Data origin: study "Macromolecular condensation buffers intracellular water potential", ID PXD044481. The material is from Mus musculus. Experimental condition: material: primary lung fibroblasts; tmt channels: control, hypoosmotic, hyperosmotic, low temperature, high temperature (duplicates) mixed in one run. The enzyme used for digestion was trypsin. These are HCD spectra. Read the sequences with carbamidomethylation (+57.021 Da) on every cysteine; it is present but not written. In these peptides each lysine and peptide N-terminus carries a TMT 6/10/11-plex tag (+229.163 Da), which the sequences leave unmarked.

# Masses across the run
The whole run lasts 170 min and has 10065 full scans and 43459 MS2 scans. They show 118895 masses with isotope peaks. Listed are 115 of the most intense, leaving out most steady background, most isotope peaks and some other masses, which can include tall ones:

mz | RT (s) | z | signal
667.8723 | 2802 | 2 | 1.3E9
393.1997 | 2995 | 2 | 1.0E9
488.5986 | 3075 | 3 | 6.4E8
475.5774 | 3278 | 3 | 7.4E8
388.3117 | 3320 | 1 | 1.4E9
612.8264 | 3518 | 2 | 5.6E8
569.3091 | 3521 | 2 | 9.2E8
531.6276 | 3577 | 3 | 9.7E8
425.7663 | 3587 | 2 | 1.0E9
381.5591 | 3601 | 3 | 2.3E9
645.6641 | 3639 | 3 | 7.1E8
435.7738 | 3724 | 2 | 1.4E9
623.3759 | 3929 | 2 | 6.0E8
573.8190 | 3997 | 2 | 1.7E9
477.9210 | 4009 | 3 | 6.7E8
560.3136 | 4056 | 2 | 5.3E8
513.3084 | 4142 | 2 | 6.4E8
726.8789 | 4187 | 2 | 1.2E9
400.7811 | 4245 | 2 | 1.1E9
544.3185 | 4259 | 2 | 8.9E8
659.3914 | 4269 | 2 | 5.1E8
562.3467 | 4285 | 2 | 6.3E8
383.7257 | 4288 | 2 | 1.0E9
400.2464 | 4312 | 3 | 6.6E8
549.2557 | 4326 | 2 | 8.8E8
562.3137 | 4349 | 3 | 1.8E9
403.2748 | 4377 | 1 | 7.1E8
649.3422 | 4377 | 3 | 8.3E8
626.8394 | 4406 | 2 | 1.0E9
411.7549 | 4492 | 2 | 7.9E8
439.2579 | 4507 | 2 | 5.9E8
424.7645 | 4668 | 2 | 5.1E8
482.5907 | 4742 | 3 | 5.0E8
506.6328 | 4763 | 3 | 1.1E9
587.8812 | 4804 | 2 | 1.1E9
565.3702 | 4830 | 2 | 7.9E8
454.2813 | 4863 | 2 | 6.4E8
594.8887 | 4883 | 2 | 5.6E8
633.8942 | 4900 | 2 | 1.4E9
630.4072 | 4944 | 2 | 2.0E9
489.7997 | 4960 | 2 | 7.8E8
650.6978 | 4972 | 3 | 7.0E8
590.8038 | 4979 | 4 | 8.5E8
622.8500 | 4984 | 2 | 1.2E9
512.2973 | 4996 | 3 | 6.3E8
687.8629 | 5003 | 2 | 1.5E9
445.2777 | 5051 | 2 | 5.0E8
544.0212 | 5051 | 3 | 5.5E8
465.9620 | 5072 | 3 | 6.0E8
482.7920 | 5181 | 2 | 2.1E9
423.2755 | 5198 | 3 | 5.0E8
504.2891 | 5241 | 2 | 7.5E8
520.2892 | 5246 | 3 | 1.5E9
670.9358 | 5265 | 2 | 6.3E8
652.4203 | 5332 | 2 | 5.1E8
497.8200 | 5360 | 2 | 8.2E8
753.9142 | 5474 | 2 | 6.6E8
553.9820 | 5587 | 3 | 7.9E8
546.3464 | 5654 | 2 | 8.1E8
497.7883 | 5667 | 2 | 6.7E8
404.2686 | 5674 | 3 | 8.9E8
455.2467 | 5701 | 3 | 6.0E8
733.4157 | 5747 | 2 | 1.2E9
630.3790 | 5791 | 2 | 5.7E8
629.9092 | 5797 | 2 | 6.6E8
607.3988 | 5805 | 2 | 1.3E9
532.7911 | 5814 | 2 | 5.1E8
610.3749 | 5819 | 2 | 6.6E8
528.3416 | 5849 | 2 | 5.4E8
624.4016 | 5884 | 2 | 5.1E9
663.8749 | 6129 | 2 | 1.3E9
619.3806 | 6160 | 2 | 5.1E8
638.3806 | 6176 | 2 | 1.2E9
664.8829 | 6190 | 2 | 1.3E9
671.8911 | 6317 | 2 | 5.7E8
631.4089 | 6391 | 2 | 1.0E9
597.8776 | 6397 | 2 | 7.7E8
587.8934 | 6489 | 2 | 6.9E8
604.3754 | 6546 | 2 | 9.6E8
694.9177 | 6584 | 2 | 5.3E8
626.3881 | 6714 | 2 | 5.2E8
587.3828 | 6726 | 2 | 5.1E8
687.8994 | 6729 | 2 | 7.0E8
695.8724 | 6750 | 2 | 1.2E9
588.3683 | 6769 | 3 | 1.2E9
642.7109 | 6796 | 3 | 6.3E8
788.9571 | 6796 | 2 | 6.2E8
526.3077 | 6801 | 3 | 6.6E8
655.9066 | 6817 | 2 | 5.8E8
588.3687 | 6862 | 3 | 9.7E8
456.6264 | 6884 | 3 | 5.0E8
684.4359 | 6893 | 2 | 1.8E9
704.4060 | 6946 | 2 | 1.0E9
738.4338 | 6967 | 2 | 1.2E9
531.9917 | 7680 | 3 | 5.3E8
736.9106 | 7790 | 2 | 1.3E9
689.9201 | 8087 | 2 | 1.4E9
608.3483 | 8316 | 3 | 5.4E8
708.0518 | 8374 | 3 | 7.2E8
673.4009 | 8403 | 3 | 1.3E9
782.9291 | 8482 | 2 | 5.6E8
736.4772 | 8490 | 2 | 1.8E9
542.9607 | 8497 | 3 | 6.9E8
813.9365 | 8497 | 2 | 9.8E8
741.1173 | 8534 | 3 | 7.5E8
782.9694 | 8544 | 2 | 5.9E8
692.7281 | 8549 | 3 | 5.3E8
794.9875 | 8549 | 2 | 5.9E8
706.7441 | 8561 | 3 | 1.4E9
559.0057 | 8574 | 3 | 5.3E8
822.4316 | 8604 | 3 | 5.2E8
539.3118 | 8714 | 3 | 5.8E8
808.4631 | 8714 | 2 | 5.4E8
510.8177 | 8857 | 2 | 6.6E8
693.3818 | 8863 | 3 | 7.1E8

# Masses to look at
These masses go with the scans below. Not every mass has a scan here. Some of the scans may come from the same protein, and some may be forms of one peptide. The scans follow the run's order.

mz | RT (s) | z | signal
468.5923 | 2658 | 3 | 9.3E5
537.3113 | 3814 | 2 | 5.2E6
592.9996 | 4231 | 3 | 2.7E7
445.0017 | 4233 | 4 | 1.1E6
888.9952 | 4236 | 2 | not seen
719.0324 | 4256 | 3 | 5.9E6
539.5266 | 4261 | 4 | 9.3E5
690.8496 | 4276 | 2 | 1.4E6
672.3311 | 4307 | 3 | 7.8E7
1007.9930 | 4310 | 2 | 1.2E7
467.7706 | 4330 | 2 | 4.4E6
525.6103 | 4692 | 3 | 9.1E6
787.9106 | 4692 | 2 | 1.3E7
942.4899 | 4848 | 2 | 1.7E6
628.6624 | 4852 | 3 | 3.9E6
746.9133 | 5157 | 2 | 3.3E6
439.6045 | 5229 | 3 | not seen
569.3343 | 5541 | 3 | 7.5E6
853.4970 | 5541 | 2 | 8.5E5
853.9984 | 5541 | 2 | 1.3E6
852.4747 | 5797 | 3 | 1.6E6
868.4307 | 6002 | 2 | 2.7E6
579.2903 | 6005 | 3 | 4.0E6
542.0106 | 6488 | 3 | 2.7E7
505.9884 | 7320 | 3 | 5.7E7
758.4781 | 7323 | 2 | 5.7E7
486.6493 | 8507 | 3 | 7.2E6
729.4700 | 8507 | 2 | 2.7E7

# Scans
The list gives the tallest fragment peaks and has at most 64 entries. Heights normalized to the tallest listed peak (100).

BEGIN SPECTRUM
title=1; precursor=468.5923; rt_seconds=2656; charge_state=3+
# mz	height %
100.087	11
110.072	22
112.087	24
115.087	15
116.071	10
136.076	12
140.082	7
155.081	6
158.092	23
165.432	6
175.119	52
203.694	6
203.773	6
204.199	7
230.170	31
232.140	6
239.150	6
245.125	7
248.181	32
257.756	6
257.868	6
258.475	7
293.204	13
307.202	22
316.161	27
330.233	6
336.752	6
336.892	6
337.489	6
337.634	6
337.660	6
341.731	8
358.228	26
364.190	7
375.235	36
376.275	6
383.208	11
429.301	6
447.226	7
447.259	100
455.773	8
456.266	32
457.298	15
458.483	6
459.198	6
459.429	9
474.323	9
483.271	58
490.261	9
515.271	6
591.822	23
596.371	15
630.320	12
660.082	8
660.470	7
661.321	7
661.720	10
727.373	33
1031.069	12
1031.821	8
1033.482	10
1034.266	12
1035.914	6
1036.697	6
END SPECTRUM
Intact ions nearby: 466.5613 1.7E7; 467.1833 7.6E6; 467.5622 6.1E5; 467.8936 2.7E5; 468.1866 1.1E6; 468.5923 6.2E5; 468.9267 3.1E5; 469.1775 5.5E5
Annotated peaks: 175.119 -> y1 +R; 375.235 -> y3 +LS; 490.261 -> y4 +D; 358.228 -> b1 +Q; 457.298 -> b2 +V; 307.202 -> b3++ +R; 515.271 -> b7++; 158.092 -> y1-NH3; 245.125 -> y2-NH3; 630.320 -> y6-CH4SO; 727.373 -> y7-CH4SO; 596.371 -> b3-NH3; 330.233 -> a1; 429.301 -> a2; 447.259 -> precursor-CH4SO+++; 112.087 -> Imm-R-NH3; 230.170 -> tag ion
Hits:
  QVRPGM(ox)DLSR	98%
From: Oxysterol-binding protein-related protein 8 (Osbpl8, B9EJ86)

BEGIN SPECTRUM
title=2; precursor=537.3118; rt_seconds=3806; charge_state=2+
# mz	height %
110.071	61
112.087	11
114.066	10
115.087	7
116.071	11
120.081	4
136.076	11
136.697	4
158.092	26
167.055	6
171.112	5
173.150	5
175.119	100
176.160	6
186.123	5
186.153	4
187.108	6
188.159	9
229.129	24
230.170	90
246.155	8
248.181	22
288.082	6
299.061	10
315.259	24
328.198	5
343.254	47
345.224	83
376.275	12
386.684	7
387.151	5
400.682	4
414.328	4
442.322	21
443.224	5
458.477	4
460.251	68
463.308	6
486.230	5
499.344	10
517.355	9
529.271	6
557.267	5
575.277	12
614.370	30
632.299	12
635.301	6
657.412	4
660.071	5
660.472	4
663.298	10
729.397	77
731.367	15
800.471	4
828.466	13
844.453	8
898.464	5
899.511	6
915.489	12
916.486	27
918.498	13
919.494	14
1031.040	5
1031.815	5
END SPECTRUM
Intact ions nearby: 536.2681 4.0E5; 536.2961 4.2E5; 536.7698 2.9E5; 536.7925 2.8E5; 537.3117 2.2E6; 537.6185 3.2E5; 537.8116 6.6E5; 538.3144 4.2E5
Annotated peaks: 175.119 -> y1 +R; 246.155 -> y2 +A; 345.224 -> y3 +V; 460.251 -> y4 +D; 575.277 -> y5 +N(deam); 632.299 -> y6 +G; 731.367 -> y7 +V; 343.254 -> b1 +L; 442.322 -> b2 +V; 499.344 -> b3 +G; 614.370 -> b4 +N(deam); 729.397 -> b5 +D; 828.466 -> b6 +V; 899.511 -> b7 +A; 158.092 -> y1-NH3; 229.129 -> y2-NH3; 328.198 -> y3-NH3; 443.224 -> y4-NH3; 557.267 -> y5-H2O; 315.259 -> a1; 414.328 -> a2; 800.471 -> a6; 171.112 -> int VA; 288.082 -> int GN(deam)D; 387.151 -> int VGN(deam)D; 112.087 -> Imm-R-NH3; 230.170 -> tag ion
Hits:
  LVGN(deam)DVAR	99%
From: Lipoprotein lipase (Lpl, P11152)

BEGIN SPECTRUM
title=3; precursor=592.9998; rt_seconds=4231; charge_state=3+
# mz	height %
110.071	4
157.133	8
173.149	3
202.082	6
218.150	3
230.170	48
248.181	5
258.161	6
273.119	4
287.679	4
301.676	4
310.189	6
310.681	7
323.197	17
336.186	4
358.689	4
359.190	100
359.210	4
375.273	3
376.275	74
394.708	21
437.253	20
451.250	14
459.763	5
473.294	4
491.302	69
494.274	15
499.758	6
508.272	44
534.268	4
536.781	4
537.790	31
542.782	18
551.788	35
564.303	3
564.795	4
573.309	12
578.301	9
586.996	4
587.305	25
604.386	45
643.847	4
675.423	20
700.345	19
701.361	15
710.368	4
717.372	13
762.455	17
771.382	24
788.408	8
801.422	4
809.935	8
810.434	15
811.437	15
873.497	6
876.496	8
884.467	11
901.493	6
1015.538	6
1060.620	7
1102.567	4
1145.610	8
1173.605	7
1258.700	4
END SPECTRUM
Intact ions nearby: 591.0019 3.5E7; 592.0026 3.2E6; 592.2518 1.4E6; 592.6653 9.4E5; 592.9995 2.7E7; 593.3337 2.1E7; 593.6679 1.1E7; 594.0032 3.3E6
Annotated peaks: 376.275 -> y1 +K; 491.302 -> y2 +D; 604.386 -> y3 +I; 675.423 -> y4 +A; 762.455 -> y5 +S; 876.496 -> y6 +N; 1060.620 -> y8 +AL; 359.210 -> b1 +E; 258.161 -> b2++ +R; 301.676 -> b3++ +S; 717.372 -> b4 +D; 359.190 -> b4++; 788.408 -> b5 +A; 394.708 -> b5++; 901.493 -> b6 +L; 451.250 -> b6++; 1015.538 -> b7 +N; 508.272 -> b7++; 1102.567 -> b8 +S; 551.788 -> b8++; 1173.605 -> b9 +A; 587.305 -> b9++; 643.847 -> b10++ +I; 701.361 -> b11++ +D; 473.294 -> y2-H2O; 700.345 -> b4-NH3; 771.382 -> b5-NH3; 884.467 -> b6-NH3; 499.758 -> b7-NH3++; 542.782 -> b8-H2O++; 578.301 -> b9-H2O++; 873.497 -> a6; 1145.610 -> a9; 586.996 -> precursor-H2O+++; 202.082 -> int NS; 273.119 -> int NSA; 230.170 -> tag ion
Hits:
  ERSDALNSAIDK	99%
From: Catenin alpha-1 (Ctnna1, P26231)

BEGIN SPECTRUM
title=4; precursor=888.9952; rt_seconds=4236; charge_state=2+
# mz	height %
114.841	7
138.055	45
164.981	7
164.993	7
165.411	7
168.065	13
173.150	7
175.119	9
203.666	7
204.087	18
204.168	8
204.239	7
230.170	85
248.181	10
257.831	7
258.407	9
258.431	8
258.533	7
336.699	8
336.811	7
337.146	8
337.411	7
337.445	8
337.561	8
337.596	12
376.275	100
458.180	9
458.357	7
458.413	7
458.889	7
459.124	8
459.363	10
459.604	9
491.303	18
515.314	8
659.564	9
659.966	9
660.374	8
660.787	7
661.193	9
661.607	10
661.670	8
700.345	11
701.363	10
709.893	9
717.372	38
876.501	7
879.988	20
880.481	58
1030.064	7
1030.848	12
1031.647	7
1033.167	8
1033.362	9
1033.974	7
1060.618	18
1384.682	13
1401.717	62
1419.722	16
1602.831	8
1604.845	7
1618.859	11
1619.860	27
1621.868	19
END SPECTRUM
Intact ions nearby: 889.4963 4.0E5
The same neutral mass as scan 3, in a different charge state and at about the same time. The peaks in common include that scan's b4, b11++, y1, y2, y6 and y8.
Annotated peaks: 376.275 -> y1 +K; 491.303 -> y2 +D; 876.501 -> y6; 1060.618 -> y8 +AL; 709.893 -> y11++ +RSD; 515.314 -> b2 +ER; 717.372 -> b4 +SD; 1401.717 -> b11; 701.363 -> b11++; 700.345 -> b4-NH3; 1384.682 -> b11-NH3; 879.988 -> precursor-H2O++; 880.481 -> precursor-NH3++; 230.170 -> tag ion
Hits:
  ERSDALNSAIDK	98%
From: Catenin alpha-1 (Ctnna1, P26231)

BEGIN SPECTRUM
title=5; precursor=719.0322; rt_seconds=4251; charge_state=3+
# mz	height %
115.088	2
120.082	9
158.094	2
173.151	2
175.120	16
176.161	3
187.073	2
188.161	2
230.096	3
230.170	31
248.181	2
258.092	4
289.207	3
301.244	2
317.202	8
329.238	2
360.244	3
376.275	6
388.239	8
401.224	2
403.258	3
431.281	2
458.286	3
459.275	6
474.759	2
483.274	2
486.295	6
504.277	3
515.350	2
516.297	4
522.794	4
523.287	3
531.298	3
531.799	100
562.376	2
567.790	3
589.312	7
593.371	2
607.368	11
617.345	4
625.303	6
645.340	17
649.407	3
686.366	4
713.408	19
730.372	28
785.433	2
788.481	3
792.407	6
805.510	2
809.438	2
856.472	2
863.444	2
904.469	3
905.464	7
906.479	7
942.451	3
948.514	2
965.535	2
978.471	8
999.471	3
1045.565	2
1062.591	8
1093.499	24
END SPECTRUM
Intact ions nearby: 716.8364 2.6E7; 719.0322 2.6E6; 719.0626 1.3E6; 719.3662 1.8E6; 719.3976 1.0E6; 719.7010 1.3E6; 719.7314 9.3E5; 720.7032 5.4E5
Annotated peaks: 175.120 -> y1 +R; 805.510 -> y5; 403.258 -> y5++; 965.535 -> y6 +C; 483.274 -> y6++; 1062.591 -> y7 +P; 531.799 -> y7++; 589.312 -> y8++ +D; 317.202 -> b1 +S; 388.239 -> b2 +A; 459.275 -> b3 +A; 516.297 -> b4 +G; 645.340 -> b5 +E; 792.407 -> b6 +F; 863.444 -> b7 +A; 978.471 -> b8 +D; 1093.499 -> b9 +D; 158.094 -> y1-NH3; 515.350 -> y2-NH3; 788.481 -> y5-NH3; 948.514 -> y6-NH3; 474.759 -> y6-NH3++; 1045.565 -> y7-NH3; 522.794 -> y7-H2O++; 523.287 -> y7-NH3++; 289.207 -> a1; 360.244 -> a2; 431.281 -> a3; 617.345 -> a5; 187.073 -> int GE; 230.096 -> int PC-CO; 258.092 -> int PC; 120.082 -> Imm-F; 230.170 -> tag ion
Hits:
  SAAGEFADDPCSSVKR	99%
From: Catenin alpha-1 (Ctnna1, P26231)

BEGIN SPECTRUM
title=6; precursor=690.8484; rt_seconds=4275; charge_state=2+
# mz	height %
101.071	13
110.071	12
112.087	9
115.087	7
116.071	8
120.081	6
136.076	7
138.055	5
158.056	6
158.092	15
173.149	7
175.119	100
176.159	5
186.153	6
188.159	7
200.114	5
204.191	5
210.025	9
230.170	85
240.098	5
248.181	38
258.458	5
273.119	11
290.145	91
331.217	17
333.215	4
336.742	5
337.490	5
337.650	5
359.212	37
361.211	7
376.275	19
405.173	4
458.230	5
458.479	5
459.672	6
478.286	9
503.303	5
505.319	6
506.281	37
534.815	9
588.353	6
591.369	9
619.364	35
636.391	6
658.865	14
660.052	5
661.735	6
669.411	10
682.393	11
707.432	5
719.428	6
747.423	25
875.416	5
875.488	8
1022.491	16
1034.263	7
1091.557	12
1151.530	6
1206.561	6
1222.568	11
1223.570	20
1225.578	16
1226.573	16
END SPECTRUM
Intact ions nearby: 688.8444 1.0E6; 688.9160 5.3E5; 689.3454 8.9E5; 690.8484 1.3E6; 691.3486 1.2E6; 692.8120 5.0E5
Annotated peaks: 175.119 -> y1 +R; 290.145 -> y2 +D; 405.173 -> y3 +D; 875.416 -> y7; 1022.491 -> y8 +F; 359.212 -> b1 +E; 506.281 -> b2 +F; 619.364 -> b3 +L; 747.423 -> b4 +Q; 875.488 -> b5 +Q; 1091.557 -> b7 +TD; 158.092 -> y1-NH3; 273.119 -> y2-NH3; 331.217 -> a1; 478.286 -> a2; 591.369 -> a3; 719.428 -> a4; 101.071 -> Imm-Q; 112.087 -> Imm-R-NH3; 120.081 -> Imm-F; 230.170 -> tag ion
Hits:
  EFLQQTDDR	99%
From: E3 ubiquitin-protein ligase TRAF7 (Traf7, Q922B6)

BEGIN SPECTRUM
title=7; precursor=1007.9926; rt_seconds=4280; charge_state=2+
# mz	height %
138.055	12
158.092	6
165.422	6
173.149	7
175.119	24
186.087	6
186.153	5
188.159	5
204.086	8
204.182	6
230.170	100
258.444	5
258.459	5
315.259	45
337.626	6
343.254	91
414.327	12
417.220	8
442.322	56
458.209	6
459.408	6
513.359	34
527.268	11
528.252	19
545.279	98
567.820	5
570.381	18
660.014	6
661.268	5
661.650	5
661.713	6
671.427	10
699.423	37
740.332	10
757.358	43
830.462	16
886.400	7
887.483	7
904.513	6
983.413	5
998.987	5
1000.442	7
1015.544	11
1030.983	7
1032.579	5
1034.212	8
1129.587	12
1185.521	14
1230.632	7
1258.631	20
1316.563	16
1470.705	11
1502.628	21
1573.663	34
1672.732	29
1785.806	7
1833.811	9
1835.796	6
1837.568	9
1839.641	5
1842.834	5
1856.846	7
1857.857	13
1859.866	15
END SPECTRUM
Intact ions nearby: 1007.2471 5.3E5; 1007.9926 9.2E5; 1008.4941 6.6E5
Annotated peaks: 175.119 -> y1 +R; 417.220 -> y4 +GGQ; 545.279 -> y5 +Q; 757.358 -> y7 +PD; 886.400 -> y8 +E; 1000.442 -> y9 +N; 1185.521 -> y11 +GQ; 1316.563 -> y12 +M; 1502.628 -> y14 +GE; 1573.663 -> y15 +A; 1672.732 -> y16 +V; 343.254 -> b1 +L; 442.322 -> b2 +V; 513.359 -> b3 +A; 570.381 -> b4 +G; 699.423 -> b5 +E; 830.462 -> b6 +M; 887.483 -> b7 +G; 1015.544 -> b8 +Q; 1129.587 -> b9 +N; 1258.631 -> b10 +E; 1470.705 -> b12 +PD; 158.092 -> y1-NH3; 528.252 -> y5-NH3; 740.332 -> y7-NH3; 983.413 -> y9-NH3; 315.259 -> a1; 414.327 -> a2; 671.427 -> a5; 1230.632 -> a10; 998.987 -> precursor-H2O++; 186.087 -> int GQ; 230.170 -> tag ion
Hits:
  LVAGEMGQNEPDQGGQR	99%
From: 3-hydroxyacyl-CoA dehydrogenase type-2 (Hsd17b10, O08756)

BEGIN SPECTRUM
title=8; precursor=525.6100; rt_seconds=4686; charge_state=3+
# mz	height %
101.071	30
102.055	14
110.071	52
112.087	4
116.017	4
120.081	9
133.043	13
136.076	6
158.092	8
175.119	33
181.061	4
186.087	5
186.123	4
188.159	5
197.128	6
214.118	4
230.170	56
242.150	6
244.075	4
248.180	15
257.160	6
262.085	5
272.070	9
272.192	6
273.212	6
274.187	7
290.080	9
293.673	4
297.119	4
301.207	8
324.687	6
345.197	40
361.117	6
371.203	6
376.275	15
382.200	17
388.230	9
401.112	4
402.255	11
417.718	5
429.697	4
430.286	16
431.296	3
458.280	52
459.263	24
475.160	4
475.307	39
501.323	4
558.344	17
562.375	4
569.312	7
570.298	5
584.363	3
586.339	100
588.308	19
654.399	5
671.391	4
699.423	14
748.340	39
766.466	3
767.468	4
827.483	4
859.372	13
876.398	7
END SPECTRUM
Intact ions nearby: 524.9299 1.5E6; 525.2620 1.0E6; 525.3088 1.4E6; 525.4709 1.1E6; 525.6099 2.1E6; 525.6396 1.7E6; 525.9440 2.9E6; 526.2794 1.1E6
Annotated peaks: 175.119 -> y1 +R; 274.187 -> y2 +V; 388.230 -> y3 +N; 459.263 -> y4 +A; 588.308 -> y5 +E; 748.340 -> y6 +C; 876.398 -> y7 +Q; 345.197 -> b1 +D; 458.280 -> b2 +L; 586.339 -> b3 +Q; 699.423 -> b4 +L; 827.483 -> b5 +Q; 158.092 -> y1-NH3; 257.160 -> y2-NH3; 371.203 -> y3-NH3; 570.298 -> y5-H2O; 859.372 -> y7-NH3; 429.697 -> y7-H2O++; 569.312 -> b3-NH3; 430.286 -> a2; 558.344 -> a3; 186.087 -> int AN; 186.123 -> int NV-CO; 214.118 -> int NV; 242.150 -> int LQ; 262.085 -> int CE-CO; 272.070 -> int CE-H2O; 290.080 -> int CE; 361.117 -> int CEA; 475.160 -> int CEAN; 101.071 -> Imm-Q; 102.055 -> Imm-E; 112.087 -> Imm-R-NH3; 133.043 -> Imm-C(cam); 230.170 -> tag ion
Hits:
  DLQLQCEANVR	99%
From: STE20-like serine/threonine-protein kinase (Slk, O54988)

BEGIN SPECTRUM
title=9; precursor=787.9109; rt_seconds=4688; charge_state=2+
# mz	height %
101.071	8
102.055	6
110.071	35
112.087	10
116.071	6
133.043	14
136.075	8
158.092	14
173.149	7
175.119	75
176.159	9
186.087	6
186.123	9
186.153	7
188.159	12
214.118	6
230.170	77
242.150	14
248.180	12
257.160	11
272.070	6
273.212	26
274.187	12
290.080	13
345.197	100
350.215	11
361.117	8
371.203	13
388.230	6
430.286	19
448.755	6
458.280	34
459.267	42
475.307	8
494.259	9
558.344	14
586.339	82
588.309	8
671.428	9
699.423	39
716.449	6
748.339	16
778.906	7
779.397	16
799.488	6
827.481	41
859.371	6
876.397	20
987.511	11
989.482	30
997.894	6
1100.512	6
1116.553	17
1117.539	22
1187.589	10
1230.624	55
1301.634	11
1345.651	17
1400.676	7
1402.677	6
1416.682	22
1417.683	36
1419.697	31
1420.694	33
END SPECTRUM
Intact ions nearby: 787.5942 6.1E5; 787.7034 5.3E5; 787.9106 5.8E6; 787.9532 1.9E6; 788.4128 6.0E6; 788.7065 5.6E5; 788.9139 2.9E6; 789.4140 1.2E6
Same neutral mass as scan 8, at another charge and at about the same time. The peaks in common include scan 8's b5, y1, y2, y3, y4, y5, y6 and y7.
Annotated peaks: 175.119 -> y1 +R; 274.187 -> y2 +V; 388.230 -> y3 +N; 459.267 -> y4 +A; 588.309 -> y5 +E; 748.339 -> y6 +C; 876.397 -> y7 +Q; 989.482 -> y8 +L; 1117.539 -> y9 +Q; 1230.624 -> y10 +L; 345.197 -> b1 +D; 458.280 -> b2 +L; 586.339 -> b3 +Q; 699.423 -> b4 +L; 827.481 -> b5 +Q; 987.511 -> b6 +C; 1116.553 -> b7 +E; 1187.589 -> b8 +A; 1301.634 -> b9 +N; 158.092 -> y1-NH3; 257.160 -> y2-NH3; 371.203 -> y3-NH3; 859.371 -> y7-NH3; 1100.512 -> y9-NH3; 430.286 -> a2; 558.344 -> a3; 671.428 -> a4; 799.488 -> a5; 778.906 -> precursor-H2O++; 779.397 -> precursor-NH3++; 186.087 -> int AN; 186.123 -> int NV-CO; 214.118 -> int NV; 242.150 -> int LQ; 272.070 -> int CE-H2O; 290.080 -> int CE; 361.117 -> int CEA; 101.071 -> Imm-Q; 102.055 -> Imm-E; 112.087 -> Imm-R-NH3; 133.043 -> Imm-C(cam); 230.170 -> tag ion
Hits:
  DLQLQCEANVR	99%
From: STE20-like serine/threonine-protein kinase (Slk, O54988)

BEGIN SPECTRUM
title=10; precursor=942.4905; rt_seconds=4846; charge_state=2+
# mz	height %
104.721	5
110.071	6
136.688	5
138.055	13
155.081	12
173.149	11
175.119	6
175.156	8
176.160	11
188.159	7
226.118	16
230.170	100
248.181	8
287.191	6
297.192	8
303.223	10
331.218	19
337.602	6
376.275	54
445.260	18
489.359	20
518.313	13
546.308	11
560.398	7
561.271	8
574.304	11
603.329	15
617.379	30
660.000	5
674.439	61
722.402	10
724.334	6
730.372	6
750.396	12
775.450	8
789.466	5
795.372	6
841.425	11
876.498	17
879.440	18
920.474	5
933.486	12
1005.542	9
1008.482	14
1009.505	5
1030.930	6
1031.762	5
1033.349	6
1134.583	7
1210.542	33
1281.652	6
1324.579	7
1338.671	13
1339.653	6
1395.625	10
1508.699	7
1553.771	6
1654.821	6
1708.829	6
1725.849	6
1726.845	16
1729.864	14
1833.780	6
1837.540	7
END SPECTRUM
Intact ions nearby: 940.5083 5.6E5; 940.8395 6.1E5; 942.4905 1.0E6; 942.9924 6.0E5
Annotated peaks: 376.275 -> y1 +K; 489.359 -> y2 +L; 560.398 -> y3 +A; 674.439 -> y5 +GG; 789.466 -> y6 +D; 876.498 -> y7 +S; 1005.542 -> y8 +E; 1134.583 -> y9 +E; 1281.652 -> y10 +F; 1338.671 -> y11 +G; 1553.771 -> y13 +NT; 331.218 -> b1 +T; 445.260 -> b2 +N; 546.308 -> b3 +T; 603.329 -> b4 +G; 750.396 -> b5 +F; 879.440 -> b6 +E; 1008.482 -> b7 +E; 1210.542 -> b9 +SD; 1324.579 -> b11 +GG; 1395.625 -> b12 +A; 1508.699 -> b13 +L; 303.223 -> a1; 518.313 -> a3; 722.402 -> a5; 933.486 -> precursor-H2O++; 230.170 -> tag ion
Hits:
  TNTGFEESDGGALK	99%
From: Serine/threonine-protein phosphatase 6 regulatory ankyrin repeat subunit B (Ankrd44, B2RXR6)

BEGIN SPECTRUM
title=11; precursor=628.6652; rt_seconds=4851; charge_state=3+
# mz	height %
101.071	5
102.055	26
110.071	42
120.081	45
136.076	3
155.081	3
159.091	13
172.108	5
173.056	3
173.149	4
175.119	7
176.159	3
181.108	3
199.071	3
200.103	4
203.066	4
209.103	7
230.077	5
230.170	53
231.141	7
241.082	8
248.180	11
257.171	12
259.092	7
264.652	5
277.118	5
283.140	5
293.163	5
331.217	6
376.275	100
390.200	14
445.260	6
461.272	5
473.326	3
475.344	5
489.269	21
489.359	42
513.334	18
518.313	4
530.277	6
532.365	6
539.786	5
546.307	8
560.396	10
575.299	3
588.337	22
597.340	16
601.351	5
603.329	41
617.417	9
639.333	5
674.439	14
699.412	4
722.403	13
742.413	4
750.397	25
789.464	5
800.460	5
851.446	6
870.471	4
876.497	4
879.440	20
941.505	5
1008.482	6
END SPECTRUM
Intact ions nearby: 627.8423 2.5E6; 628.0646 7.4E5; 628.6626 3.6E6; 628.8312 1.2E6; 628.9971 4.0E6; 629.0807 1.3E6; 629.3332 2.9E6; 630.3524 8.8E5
The same neutral mass as scan 10, at another charge and at about the same time. The peaks in common include that scan's b6, b7, y1, y2, y3, y5, y6 and y7.
Annotated peaks: 376.275 -> y1 +K; 489.359 -> y2 +L; 560.396 -> y3 +A; 617.417 -> y4 +G; 674.439 -> y5 +G; 789.464 -> y6 +D; 876.497 -> y7 +S; 331.217 -> b1 +T; 445.260 -> b2 +N; 546.307 -> b3 +T; 603.329 -> b4 +G; 750.397 -> b5 +F; 879.440 -> b6 +E; 1008.482 -> b7 +E; 518.313 -> a3; 722.403 -> a5; 851.446 -> a6; 173.056 -> int DG; 203.066 -> int SD; 230.077 -> int DGG; 241.082 -> int EE-H2O; 259.092 -> int EE; 277.118 -> int FE; 102.055 -> Imm-E; 120.081 -> Imm-F; 230.170 -> tag ion
Hits:
  TNTGFEESDGGALK	99%
From: Serine/threonine-protein phosphatase 6 regulatory ankyrin repeat subunit B (Ankrd44, B2RXR6)

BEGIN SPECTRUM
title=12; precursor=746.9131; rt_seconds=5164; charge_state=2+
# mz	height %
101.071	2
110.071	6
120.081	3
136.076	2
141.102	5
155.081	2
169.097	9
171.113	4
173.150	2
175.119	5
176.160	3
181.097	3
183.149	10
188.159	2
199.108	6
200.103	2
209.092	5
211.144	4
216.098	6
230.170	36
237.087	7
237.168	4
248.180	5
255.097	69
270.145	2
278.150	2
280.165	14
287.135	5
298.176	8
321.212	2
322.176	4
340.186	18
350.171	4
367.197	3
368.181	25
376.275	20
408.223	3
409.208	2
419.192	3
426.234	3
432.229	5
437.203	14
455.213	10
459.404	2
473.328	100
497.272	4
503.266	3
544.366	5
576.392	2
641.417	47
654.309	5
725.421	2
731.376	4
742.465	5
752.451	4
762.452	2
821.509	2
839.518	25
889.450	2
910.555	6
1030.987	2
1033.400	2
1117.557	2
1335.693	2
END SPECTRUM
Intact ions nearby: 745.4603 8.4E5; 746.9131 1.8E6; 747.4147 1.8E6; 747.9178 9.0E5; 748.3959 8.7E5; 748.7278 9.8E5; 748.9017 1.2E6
Annotated peaks: none
Hits: no confident match

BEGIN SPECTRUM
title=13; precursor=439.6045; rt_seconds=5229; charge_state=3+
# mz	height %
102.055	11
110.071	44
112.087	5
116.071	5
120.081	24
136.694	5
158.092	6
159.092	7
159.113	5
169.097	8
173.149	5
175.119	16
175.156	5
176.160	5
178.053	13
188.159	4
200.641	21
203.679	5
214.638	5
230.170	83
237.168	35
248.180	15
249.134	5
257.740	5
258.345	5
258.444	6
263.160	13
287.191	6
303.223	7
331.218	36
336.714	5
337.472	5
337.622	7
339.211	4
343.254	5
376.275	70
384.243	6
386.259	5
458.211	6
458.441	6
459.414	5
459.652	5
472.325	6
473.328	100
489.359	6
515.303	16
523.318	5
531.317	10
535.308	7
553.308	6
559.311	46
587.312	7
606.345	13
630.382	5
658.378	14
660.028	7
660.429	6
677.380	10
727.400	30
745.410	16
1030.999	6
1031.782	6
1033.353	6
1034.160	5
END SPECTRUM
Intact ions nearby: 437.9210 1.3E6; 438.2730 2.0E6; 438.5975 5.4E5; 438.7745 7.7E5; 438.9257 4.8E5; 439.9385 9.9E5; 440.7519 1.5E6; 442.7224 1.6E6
Annotated peaks: 376.275 -> y1 +K; 473.328 -> y2 +P; 237.168 -> y2++; 331.218 -> b1 +T; 559.311 -> b3 +PM; 658.378 -> b4 +V; 745.410 -> b5 +S; 727.400 -> b5-H2O; 303.223 -> a1; 531.317 -> a3; 630.382 -> a4; 230.170 -> tag ion
Hits:
  TPMVSVPK	99%
From: Oxysterol-binding protein-related protein 8 (Osbpl8, B9EJ86)

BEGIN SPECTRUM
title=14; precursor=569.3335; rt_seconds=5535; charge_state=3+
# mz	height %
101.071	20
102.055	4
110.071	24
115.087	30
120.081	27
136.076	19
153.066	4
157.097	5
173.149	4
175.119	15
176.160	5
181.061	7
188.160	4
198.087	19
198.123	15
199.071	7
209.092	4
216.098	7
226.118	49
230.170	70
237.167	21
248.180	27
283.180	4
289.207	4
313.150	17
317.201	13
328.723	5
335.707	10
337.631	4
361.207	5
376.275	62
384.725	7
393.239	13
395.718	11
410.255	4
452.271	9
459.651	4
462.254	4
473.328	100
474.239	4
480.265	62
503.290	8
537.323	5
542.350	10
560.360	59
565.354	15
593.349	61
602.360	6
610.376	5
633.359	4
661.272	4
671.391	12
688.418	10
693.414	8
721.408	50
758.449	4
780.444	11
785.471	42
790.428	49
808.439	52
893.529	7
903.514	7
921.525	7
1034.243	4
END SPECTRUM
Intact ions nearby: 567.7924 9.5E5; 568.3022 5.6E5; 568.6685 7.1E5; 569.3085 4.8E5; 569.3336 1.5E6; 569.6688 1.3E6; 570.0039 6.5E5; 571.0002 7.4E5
Annotated peaks: 376.275 -> y1 +K; 473.328 -> y2 +P; 237.167 -> y2++; 560.360 -> y3 +S; 688.418 -> y4 +Q; 785.471 -> y5 +P; 393.239 -> y5++; 317.201 -> b1 +S; 480.265 -> b2 +Y; 593.349 -> b3 +I; 721.408 -> b4 +Q; 808.439 -> b5 +S; 921.525 -> b6 +L; 542.350 -> y3-H2O; 671.391 -> y4-NH3; 335.707 -> y4-H2O++; 384.725 -> y5-NH3++; 462.254 -> b2-H2O; 790.428 -> b5-H2O; 903.514 -> b6-H2O; 289.207 -> a1; 452.271 -> a2; 565.354 -> a3; 693.414 -> a4; 780.444 -> a5; 893.529 -> a6; 198.087 -> int QS-H2O; 198.123 -> int PQ-CO; 216.098 -> int QS; 226.118 -> int PQ; 313.150 -> int PQS; 101.071 -> Imm-Q; 136.076 -> Imm-Y; 230.170 -> tag ion
Hits:
  SYIQSLPQSPK	99%
From: Mitogen-activated protein kinase 13 (Mapk13, Q9Z1B7)

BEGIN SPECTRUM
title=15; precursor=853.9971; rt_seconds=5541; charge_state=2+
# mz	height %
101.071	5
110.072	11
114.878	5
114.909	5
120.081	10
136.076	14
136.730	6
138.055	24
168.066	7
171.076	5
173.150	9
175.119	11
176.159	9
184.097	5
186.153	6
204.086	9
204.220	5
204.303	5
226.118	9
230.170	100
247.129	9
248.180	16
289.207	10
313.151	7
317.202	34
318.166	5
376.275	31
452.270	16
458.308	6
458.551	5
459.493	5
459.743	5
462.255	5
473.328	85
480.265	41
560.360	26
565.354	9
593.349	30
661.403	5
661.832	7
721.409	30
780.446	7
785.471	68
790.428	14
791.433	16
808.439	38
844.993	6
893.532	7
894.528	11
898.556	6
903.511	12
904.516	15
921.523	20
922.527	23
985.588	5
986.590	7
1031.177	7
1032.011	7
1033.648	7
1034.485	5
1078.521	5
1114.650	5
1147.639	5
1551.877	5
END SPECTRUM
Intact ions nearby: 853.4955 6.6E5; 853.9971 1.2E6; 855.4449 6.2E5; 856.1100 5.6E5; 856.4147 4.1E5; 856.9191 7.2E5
Annotated peaks: 376.275 -> y1 +K; 473.328 -> y2 +P; 560.360 -> y3 +S; 785.471 -> y5 +PQ; 898.556 -> y6 +L; 985.588 -> y7 +S; 317.202 -> b1 +S; 480.265 -> b2 +Y; 593.349 -> b3 +I; 721.409 -> b4 +Q; 808.439 -> b5 +S; 921.523 -> b6 +L; 462.255 -> b2-H2O; 790.428 -> b5-H2O; 903.511 -> b6-H2O; 289.207 -> a1; 452.270 -> a2; 565.354 -> a3; 780.446 -> a5; 893.532 -> a6; 226.118 -> int PQ; 313.151 -> int PQS; 101.071 -> Imm-Q; 136.076 -> Imm-Y; 230.170 -> tag ion; 791.433 -> b5-H2O 13C; 894.528 -> a6 13C; 904.516 -> b6-H2O 13C; 922.527 -> b6 13C; 986.590 -> y7 13C
Hits:
  SYIQSLPQSPK at M+1	99%
From: Mitogen-activated protein kinase 13 (Mapk13, Q9Z1B7)

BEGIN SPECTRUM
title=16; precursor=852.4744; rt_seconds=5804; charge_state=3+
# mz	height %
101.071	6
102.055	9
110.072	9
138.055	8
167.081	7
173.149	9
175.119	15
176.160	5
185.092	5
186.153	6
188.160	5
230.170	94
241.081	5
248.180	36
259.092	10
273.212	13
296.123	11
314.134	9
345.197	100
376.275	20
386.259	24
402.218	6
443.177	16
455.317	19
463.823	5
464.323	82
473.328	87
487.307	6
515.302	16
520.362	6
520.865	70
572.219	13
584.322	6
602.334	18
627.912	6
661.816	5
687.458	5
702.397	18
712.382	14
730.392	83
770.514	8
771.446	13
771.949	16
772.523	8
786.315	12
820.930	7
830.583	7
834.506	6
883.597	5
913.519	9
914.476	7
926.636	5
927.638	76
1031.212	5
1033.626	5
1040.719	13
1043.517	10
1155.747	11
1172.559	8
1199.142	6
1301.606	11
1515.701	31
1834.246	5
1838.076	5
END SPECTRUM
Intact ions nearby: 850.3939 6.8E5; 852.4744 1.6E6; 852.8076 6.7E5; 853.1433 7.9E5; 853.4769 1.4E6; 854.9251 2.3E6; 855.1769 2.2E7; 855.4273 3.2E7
Annotated peaks: 376.275 -> y1 +K; 473.328 -> y2 +P; 830.583 -> y3 +K; 927.638 -> y4 +P; 464.323 -> y4++; 1040.719 -> y5 +I; 520.865 -> y5++; 1155.747 -> y6 +D; 627.912 -> y7++ +V; 913.519 -> y12++; 345.197 -> b1 +N(deam); 402.218 -> b2 +G; 515.302 -> b3 +L; 602.334 -> b4 +S; 730.392 -> b5 +Q; 914.476 -> b7 +PS; 1043.517 -> b8 +E; 1172.559 -> b9 +E; 1301.606 -> b10 +E; 1515.701 -> b12 +VD; 455.317 -> y2-H2O; 584.322 -> b4-H2O; 712.382 -> b5-H2O; 487.307 -> a3; 702.397 -> a5; 167.081 -> int PS-H2O; 185.092 -> int PS; 241.081 -> int EE-H2O; 259.092 -> int EE; 296.123 -> int PSE-H2O; 314.134 -> int PSE; 443.177 -> int PSEE; 572.219 -> int PSEEE; 101.071 -> Imm-Q; 102.055 -> Imm-E; 230.170 -> tag ion
Hits:
  N(deam)GLSQPSEEEVDIPKPK	99%
From: Nucleolar RNA helicase 2 (Ddx21, Q9JIK5)

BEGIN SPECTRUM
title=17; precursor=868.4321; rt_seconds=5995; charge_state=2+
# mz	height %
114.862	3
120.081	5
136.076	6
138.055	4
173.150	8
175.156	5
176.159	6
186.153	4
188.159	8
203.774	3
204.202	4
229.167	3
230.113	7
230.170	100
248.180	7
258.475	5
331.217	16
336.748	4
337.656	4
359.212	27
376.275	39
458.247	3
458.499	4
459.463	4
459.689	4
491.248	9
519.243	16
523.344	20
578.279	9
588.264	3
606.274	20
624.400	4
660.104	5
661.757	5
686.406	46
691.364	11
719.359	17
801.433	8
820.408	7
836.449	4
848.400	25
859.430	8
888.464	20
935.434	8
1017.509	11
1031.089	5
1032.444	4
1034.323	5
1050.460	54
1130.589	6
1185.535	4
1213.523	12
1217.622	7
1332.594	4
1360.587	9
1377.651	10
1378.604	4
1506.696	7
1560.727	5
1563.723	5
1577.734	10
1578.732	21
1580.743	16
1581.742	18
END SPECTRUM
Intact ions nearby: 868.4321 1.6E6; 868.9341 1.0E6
Annotated peaks: 376.275 -> y1 +K; 523.344 -> y2 +F; 686.406 -> y3 +Y; 801.433 -> y4 +D; 888.464 -> y5 +S; 1017.509 -> y6 +E; 1130.589 -> y7 +L; 1217.622 -> y8 +S; 1377.651 -> y9 +C; 359.212 -> b1 +E; 519.243 -> b2 +C; 606.274 -> b3 +S; 719.359 -> b4 +L; 848.400 -> b5 +E; 935.434 -> b6 +S; 1050.460 -> b7 +D; 1213.523 -> b8 +Y; 1360.587 -> b9 +F; 588.264 -> b3-H2O; 1032.444 -> b7-H2O; 331.217 -> a1; 491.248 -> a2; 578.279 -> a3; 691.364 -> a4; 820.408 -> a5; 1185.535 -> a8; 1332.594 -> a9; 859.430 -> precursor-H2O++; 120.081 -> Imm-F; 136.076 -> Imm-Y; 230.170 -> tag ion
Hits:
  ECSLESDYFK	99%
From: Ubiquitin conjugation factor E4 B (Ube4b, Q9ES00)

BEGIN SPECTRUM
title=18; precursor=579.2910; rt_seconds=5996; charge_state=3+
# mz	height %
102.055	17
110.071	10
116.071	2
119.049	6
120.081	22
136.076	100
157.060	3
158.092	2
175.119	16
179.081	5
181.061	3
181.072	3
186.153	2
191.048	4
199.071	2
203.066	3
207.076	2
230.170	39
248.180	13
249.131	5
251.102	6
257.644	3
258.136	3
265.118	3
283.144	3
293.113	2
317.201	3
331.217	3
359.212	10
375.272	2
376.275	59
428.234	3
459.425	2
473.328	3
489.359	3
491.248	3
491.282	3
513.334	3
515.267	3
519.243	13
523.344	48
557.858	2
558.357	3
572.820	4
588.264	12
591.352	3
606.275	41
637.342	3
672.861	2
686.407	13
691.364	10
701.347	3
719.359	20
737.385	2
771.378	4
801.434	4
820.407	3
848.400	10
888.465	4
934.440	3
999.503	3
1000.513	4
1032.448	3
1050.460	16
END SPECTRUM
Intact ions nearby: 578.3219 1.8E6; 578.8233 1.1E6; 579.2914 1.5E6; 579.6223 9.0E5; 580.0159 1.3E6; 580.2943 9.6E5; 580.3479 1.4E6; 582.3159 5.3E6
The same neutral mass as scan 17, in a different charge state and at about the same time. Recurring here: that scan's b4, b5, b7, y1, y2, y3, y4 and y5.
Annotated peaks: 376.275 -> y1 +K; 523.344 -> y2 +F; 686.407 -> y3 +Y; 801.434 -> y4 +D; 888.465 -> y5 +S; 359.212 -> b1 +E; 519.243 -> b2 +C; 606.275 -> b3 +S; 719.359 -> b4 +L; 848.400 -> b5 +E; 1050.460 -> b7 +SD; 999.503 -> y6-H2O; 588.264 -> b3-H2O; 701.347 -> b4-H2O; 1032.448 -> b7-H2O; 331.217 -> a1; 491.248 -> a2; 691.364 -> a4; 820.407 -> a5; 203.066 -> int SD; 102.055 -> Imm-E; 120.081 -> Imm-F; 136.076 -> Imm-Y; 230.170 -> tag ion
Hits:
  ECSLESDYFK	99%
From: Ubiquitin conjugation factor E4 B (Ube4b, Q9ES00)

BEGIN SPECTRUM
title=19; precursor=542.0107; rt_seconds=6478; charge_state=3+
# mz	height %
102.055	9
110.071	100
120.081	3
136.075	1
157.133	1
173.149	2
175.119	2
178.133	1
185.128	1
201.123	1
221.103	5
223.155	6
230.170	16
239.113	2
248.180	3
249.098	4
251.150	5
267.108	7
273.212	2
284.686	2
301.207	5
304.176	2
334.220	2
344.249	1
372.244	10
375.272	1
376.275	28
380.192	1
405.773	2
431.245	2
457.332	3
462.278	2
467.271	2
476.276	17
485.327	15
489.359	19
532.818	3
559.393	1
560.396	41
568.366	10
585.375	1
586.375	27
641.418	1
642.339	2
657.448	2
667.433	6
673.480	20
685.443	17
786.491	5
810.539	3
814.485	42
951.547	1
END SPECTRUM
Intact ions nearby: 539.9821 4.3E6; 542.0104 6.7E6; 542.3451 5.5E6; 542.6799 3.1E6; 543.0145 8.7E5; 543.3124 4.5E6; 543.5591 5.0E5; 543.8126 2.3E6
Annotated peaks: 376.275 -> y1 +K; 489.359 -> y2 +I; 560.396 -> y3 +A; 673.480 -> y4 +L; 810.539 -> y5 +H; 405.773 -> y5++; 301.207 -> b1 +A; 372.244 -> b2 +A; 485.327 -> b3 +I; 586.375 -> b4 +T; 685.443 -> b5 +V; 814.485 -> b6 +E; 951.547 -> b7 +H; 476.276 -> b7++; 532.818 -> b8++ +L; 568.366 -> b4-H2O; 667.433 -> b5-H2O; 467.271 -> b7-H2O++; 273.212 -> a1; 344.249 -> a2; 457.332 -> a3; 657.448 -> a5; 786.491 -> a6; 157.133 -> int AI-CO; 185.128 -> int AI; 201.123 -> int TV; 223.155 -> int HL-CO; 239.113 -> int EH-CO; 249.098 -> int EH-H2O; 251.150 -> int HL; 267.108 -> int EH; 380.192 -> int EHL; 102.055 -> Imm-E; 110.071 -> Imm-H; 230.170 -> tag ion
Hits:
  AAITVEHLAIK	99%
From: Nucleolar RNA helicase 2 (Ddx21, Q9JIK5)

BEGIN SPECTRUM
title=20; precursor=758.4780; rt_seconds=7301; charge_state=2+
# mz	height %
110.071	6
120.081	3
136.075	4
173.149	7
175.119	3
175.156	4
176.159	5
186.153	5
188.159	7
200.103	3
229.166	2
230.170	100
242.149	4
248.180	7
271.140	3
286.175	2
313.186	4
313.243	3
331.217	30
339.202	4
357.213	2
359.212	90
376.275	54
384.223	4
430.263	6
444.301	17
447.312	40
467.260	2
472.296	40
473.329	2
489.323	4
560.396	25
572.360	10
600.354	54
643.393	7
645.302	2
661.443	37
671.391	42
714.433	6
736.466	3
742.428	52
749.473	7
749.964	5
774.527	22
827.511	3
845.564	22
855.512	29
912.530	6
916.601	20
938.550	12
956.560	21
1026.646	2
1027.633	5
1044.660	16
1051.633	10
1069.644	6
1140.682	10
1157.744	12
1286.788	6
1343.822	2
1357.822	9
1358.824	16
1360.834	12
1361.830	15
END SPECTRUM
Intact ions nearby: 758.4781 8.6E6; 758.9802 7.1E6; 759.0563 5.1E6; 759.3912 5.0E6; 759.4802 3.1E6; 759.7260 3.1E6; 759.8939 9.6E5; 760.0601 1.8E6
Annotated peaks: 376.275 -> y1 +K; 447.312 -> y2 +A; 560.396 -> y3 +L; 661.443 -> y4 +T; 774.527 -> y5 +L; 845.564 -> y6 +A; 916.601 -> y7 +A; 1044.660 -> y8 +Q; 1157.744 -> y9 +I; 359.212 -> b1 +E; 472.296 -> b2 +I; 600.354 -> b3 +Q; 671.391 -> b4 +A; 742.428 -> b5 +A; 855.512 -> b6 +L; 956.560 -> b7 +T; 1069.644 -> b8 +L; 1140.682 -> b9 +A; 1026.646 -> y8-H2O; 1027.633 -> y8-NH3; 938.550 -> b7-H2O; 1051.633 -> b8-H2O; 331.217 -> a1; 444.301 -> a2; 572.360 -> a3; 643.393 -> a4; 714.433 -> a5; 827.511 -> a6; 749.473 -> precursor-H2O++; 749.964 -> precursor-NH3++; 200.103 -> int QA; 242.149 -> int IQ; 271.140 -> int QAA; 286.175 -> int ALT; 313.186 -> int IQA; 357.213 -> int AALT; 384.223 -> int IQAA; 230.170 -> tag ion
Hits:
  EIQAALTLAK	99%
From: 3-hydroxyacyl-CoA dehydrogenase type-2 (Hsd17b10, O08756)

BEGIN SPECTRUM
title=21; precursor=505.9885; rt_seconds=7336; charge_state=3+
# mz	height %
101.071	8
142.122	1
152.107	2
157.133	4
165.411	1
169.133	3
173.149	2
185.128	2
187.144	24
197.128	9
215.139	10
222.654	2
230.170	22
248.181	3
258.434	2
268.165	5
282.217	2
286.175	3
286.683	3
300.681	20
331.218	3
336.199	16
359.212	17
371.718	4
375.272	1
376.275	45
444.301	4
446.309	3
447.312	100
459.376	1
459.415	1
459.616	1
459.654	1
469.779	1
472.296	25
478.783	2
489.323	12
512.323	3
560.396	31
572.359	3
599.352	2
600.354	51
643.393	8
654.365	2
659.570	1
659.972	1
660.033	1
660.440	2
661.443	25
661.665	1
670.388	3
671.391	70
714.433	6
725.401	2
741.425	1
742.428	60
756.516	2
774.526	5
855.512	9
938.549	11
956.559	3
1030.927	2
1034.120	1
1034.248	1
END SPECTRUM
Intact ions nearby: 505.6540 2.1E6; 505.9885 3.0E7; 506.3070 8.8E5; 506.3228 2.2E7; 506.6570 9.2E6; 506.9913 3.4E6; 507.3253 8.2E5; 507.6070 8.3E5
The same neutral mass as scan 20, at another charge. Recurring here: scan 20's b5, b6, b7, y1, y2, y3, y4 and y5.
Annotated peaks: 376.275 -> y1 +K; 447.312 -> y2 +A; 560.396 -> y3 +L; 661.443 -> y4 +T; 774.526 -> y5 +L; 359.212 -> b1 +E; 472.296 -> b2 +I; 600.354 -> b3 +Q; 671.391 -> b4 +A; 742.428 -> b5 +A; 855.512 -> b6 +L; 956.559 -> b7 +T; 756.516 -> y5-H2O; 654.365 -> b4-NH3; 725.401 -> b5-NH3; 938.549 -> b7-H2O; 331.218 -> a1; 444.301 -> a2; 572.359 -> a3; 643.393 -> a4; 714.433 -> a5; 157.133 -> int AL-CO; 185.128 -> int AL; 187.144 -> int LT-CO; 197.128 -> int LT-H2O; 215.139 -> int LT; 268.165 -> int ALT-H2O; 286.175 -> int ALT; 101.071 -> Imm-Q; 230.170 -> tag ion
Hits:
  EIQAALTLAK	99%
From: 3-hydroxyacyl-CoA dehydrogenase type-2 (Hsd17b10, O08756)

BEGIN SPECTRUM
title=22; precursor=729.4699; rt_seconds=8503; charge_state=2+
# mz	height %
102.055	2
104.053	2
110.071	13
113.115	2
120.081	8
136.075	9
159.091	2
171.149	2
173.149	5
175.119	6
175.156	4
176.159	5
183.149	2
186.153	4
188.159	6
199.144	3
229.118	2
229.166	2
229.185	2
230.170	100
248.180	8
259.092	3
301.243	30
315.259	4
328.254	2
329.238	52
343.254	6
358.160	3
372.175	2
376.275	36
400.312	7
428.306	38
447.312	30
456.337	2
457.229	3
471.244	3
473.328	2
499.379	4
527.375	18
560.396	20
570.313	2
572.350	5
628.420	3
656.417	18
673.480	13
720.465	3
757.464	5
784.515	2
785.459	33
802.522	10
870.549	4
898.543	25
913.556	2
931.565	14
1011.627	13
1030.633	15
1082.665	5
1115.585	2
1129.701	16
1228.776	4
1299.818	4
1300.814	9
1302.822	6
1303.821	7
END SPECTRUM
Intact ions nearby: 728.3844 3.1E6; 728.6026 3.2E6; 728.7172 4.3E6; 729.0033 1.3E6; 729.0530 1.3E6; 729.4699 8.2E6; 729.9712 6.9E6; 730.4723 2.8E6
Annotated peaks: 376.275 -> y1 +K; 447.312 -> y2 +A; 560.396 -> y3 +L; 673.480 -> y4 +L; 802.522 -> y5 +E; 931.565 -> y6 +E; 1030.633 -> y7 +V; 1129.701 -> y8 +V; 329.238 -> b1 +V; 428.306 -> b2 +V; 527.375 -> b3 +V; 656.417 -> b4 +E; 785.459 -> b5 +E; 898.543 -> b6 +L; 1011.627 -> b7 +L; 1082.665 -> b8 +A; 784.515 -> y5-H2O; 913.556 -> y6-H2O; 301.243 -> a1; 400.312 -> a2; 499.379 -> a3; 628.420 -> a4; 757.464 -> a5; 870.549 -> a6; 720.465 -> precursor-H2O++; 171.149 -> int VV-CO; 199.144 -> int VV; 229.118 -> int VE; 259.092 -> int EE; 358.160 -> int VEE; 372.175 -> int EEL; 457.229 -> int VVEE; 471.244 -> int VEEL; 102.055 -> Imm-E; 230.170 -> tag ion
Hits:
  VVVEELLAK	99%
From: Serine/threonine-protein phosphatase 6 regulatory ankyrin repeat subunit B (Ankrd44, B2RXR6)

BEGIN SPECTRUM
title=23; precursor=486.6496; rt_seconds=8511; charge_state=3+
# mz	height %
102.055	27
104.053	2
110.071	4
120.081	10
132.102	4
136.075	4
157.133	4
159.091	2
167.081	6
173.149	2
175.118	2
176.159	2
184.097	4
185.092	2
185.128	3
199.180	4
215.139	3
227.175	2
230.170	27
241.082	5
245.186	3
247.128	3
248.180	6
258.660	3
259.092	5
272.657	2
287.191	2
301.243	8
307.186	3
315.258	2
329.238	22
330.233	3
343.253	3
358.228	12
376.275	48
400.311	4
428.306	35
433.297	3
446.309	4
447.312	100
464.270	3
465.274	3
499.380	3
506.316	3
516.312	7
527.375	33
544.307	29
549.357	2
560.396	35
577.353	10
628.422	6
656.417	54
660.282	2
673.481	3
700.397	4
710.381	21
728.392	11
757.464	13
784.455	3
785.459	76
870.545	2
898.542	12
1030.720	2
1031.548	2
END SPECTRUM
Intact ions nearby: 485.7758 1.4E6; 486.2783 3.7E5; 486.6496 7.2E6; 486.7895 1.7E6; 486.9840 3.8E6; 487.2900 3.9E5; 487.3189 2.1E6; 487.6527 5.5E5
Same neutral mass as scan 22, in a different charge state and at about the same time. Recurring here: scan 22's b3, b4, b5, b6, y1, y2, y3 and y4.
Annotated peaks: 376.275 -> y1 +K; 447.312 -> y2 +A; 560.396 -> y3 +L; 673.481 -> y4 +L; 329.238 -> b1 +V; 428.306 -> b2 +V; 527.375 -> b3 +V; 656.417 -> b4 +E; 785.459 -> b5 +E; 898.542 -> b6 +L; 301.243 -> a1; 400.311 -> a2; 499.380 -> a3; 628.422 -> a4; 757.464 -> a5; 870.545 -> a6; 157.133 -> int LA-CO; 185.128 -> int LA; 199.180 -> int LL-CO; 227.175 -> int LL; 241.082 -> int EE-H2O; 259.092 -> int EE; 102.055 -> Imm-E; 230.170 -> tag ion
Hits:
  VVVEELLAK	99%
From: Serine/threonine-protein phosphatase 6 regulatory ankyrin repeat subunit B (Ankrd44, B2RXR6)

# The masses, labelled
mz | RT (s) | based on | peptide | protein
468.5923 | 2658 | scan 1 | QVRPGM(ox)DLSR | Osbpl8
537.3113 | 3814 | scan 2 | LVGN(deam)DVAR | Lpl
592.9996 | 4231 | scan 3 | ERSDALNSAIDK | Ctnna1
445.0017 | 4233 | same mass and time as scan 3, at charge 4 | ERSDALNSAIDK | Ctnna1
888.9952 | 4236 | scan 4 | ERSDALNSAIDK | Ctnna1
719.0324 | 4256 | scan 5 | SAAGEFADDPCSSVKR | Ctnna1
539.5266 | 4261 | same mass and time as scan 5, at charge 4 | SAAGEFADDPCSSVKR | Ctnna1
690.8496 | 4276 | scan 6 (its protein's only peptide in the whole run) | EFLQQTDDR | Traf7 (rests on one peptide)
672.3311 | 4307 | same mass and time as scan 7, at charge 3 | LVAGEMGQNEPDQGGQR | Hsd17b10
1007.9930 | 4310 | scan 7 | LVAGEMGQNEPDQGGQR | Hsd17b10
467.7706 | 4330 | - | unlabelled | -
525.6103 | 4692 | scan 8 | DLQLQCEANVR | Slk
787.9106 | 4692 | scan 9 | DLQLQCEANVR | Slk
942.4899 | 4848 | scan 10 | TNTGFEESDGGALK | Ankrd44
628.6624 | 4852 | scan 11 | TNTGFEESDGGALK | Ankrd44
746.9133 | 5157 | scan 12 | unlabelled | -
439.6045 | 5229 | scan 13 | TPMVSVPK | Osbpl8
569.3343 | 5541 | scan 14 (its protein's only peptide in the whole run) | SYIQSLPQSPK | Mapk13 (rests on one peptide)
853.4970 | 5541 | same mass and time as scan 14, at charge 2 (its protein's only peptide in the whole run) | SYIQSLPQSPK | Mapk13 (rests on one peptide)
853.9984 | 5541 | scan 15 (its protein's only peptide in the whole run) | SYIQSLPQSPK at M+1 | Mapk13 (rests on one peptide)
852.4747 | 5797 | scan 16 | N(deam)GLSQPSEEEVDIPKPK | Ddx21
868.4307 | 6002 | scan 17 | ECSLESDYFK | Ube4b
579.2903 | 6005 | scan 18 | ECSLESDYFK | Ube4b
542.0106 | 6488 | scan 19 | AAITVEHLAIK | Ddx21
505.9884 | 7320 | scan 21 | EIQAALTLAK | Hsd17b10
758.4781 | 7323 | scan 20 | EIQAALTLAK | Hsd17b10
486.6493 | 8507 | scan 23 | VVVEELLAK | Ankrd44
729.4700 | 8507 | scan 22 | VVVEELLAK | Ankrd44

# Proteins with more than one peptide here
- Scans 1 and 13: 2 peptides of Oxysterol-binding protein-related protein 8 (Osbpl8, B9EJ86). These scans cover residues 413-422 and 774-781 of its 889 residues.
- Scans 3, 4 and 5: 2 peptides of Catenin alpha-1 (Ctnna1, P26231). These scans cover residues 106-121 and 359-370 of its 906 residues.
- Scans 7, 20 and 21: 2 peptides of 3-hydroxyacyl-CoA dehydrogenase type-2 (Hsd17b10, O08756). These scans cover residues 70-79 and 131-147 of its 261 residues.
- Scans 10, 11, 22 and 23: 2 peptides of Serine/threonine-protein phosphatase 6 regulatory ankyrin repeat subunit B (Ankrd44, B2RXR6). These scans cover residues 555-568 and 956-964 of its 993 residues.
- Scans 16 and 19: 2 peptides of Nucleolar RNA helicase 2 (Ddx21, Q9JIK5). These scans cover residues 186-202 and 479-489 of its 851 residues.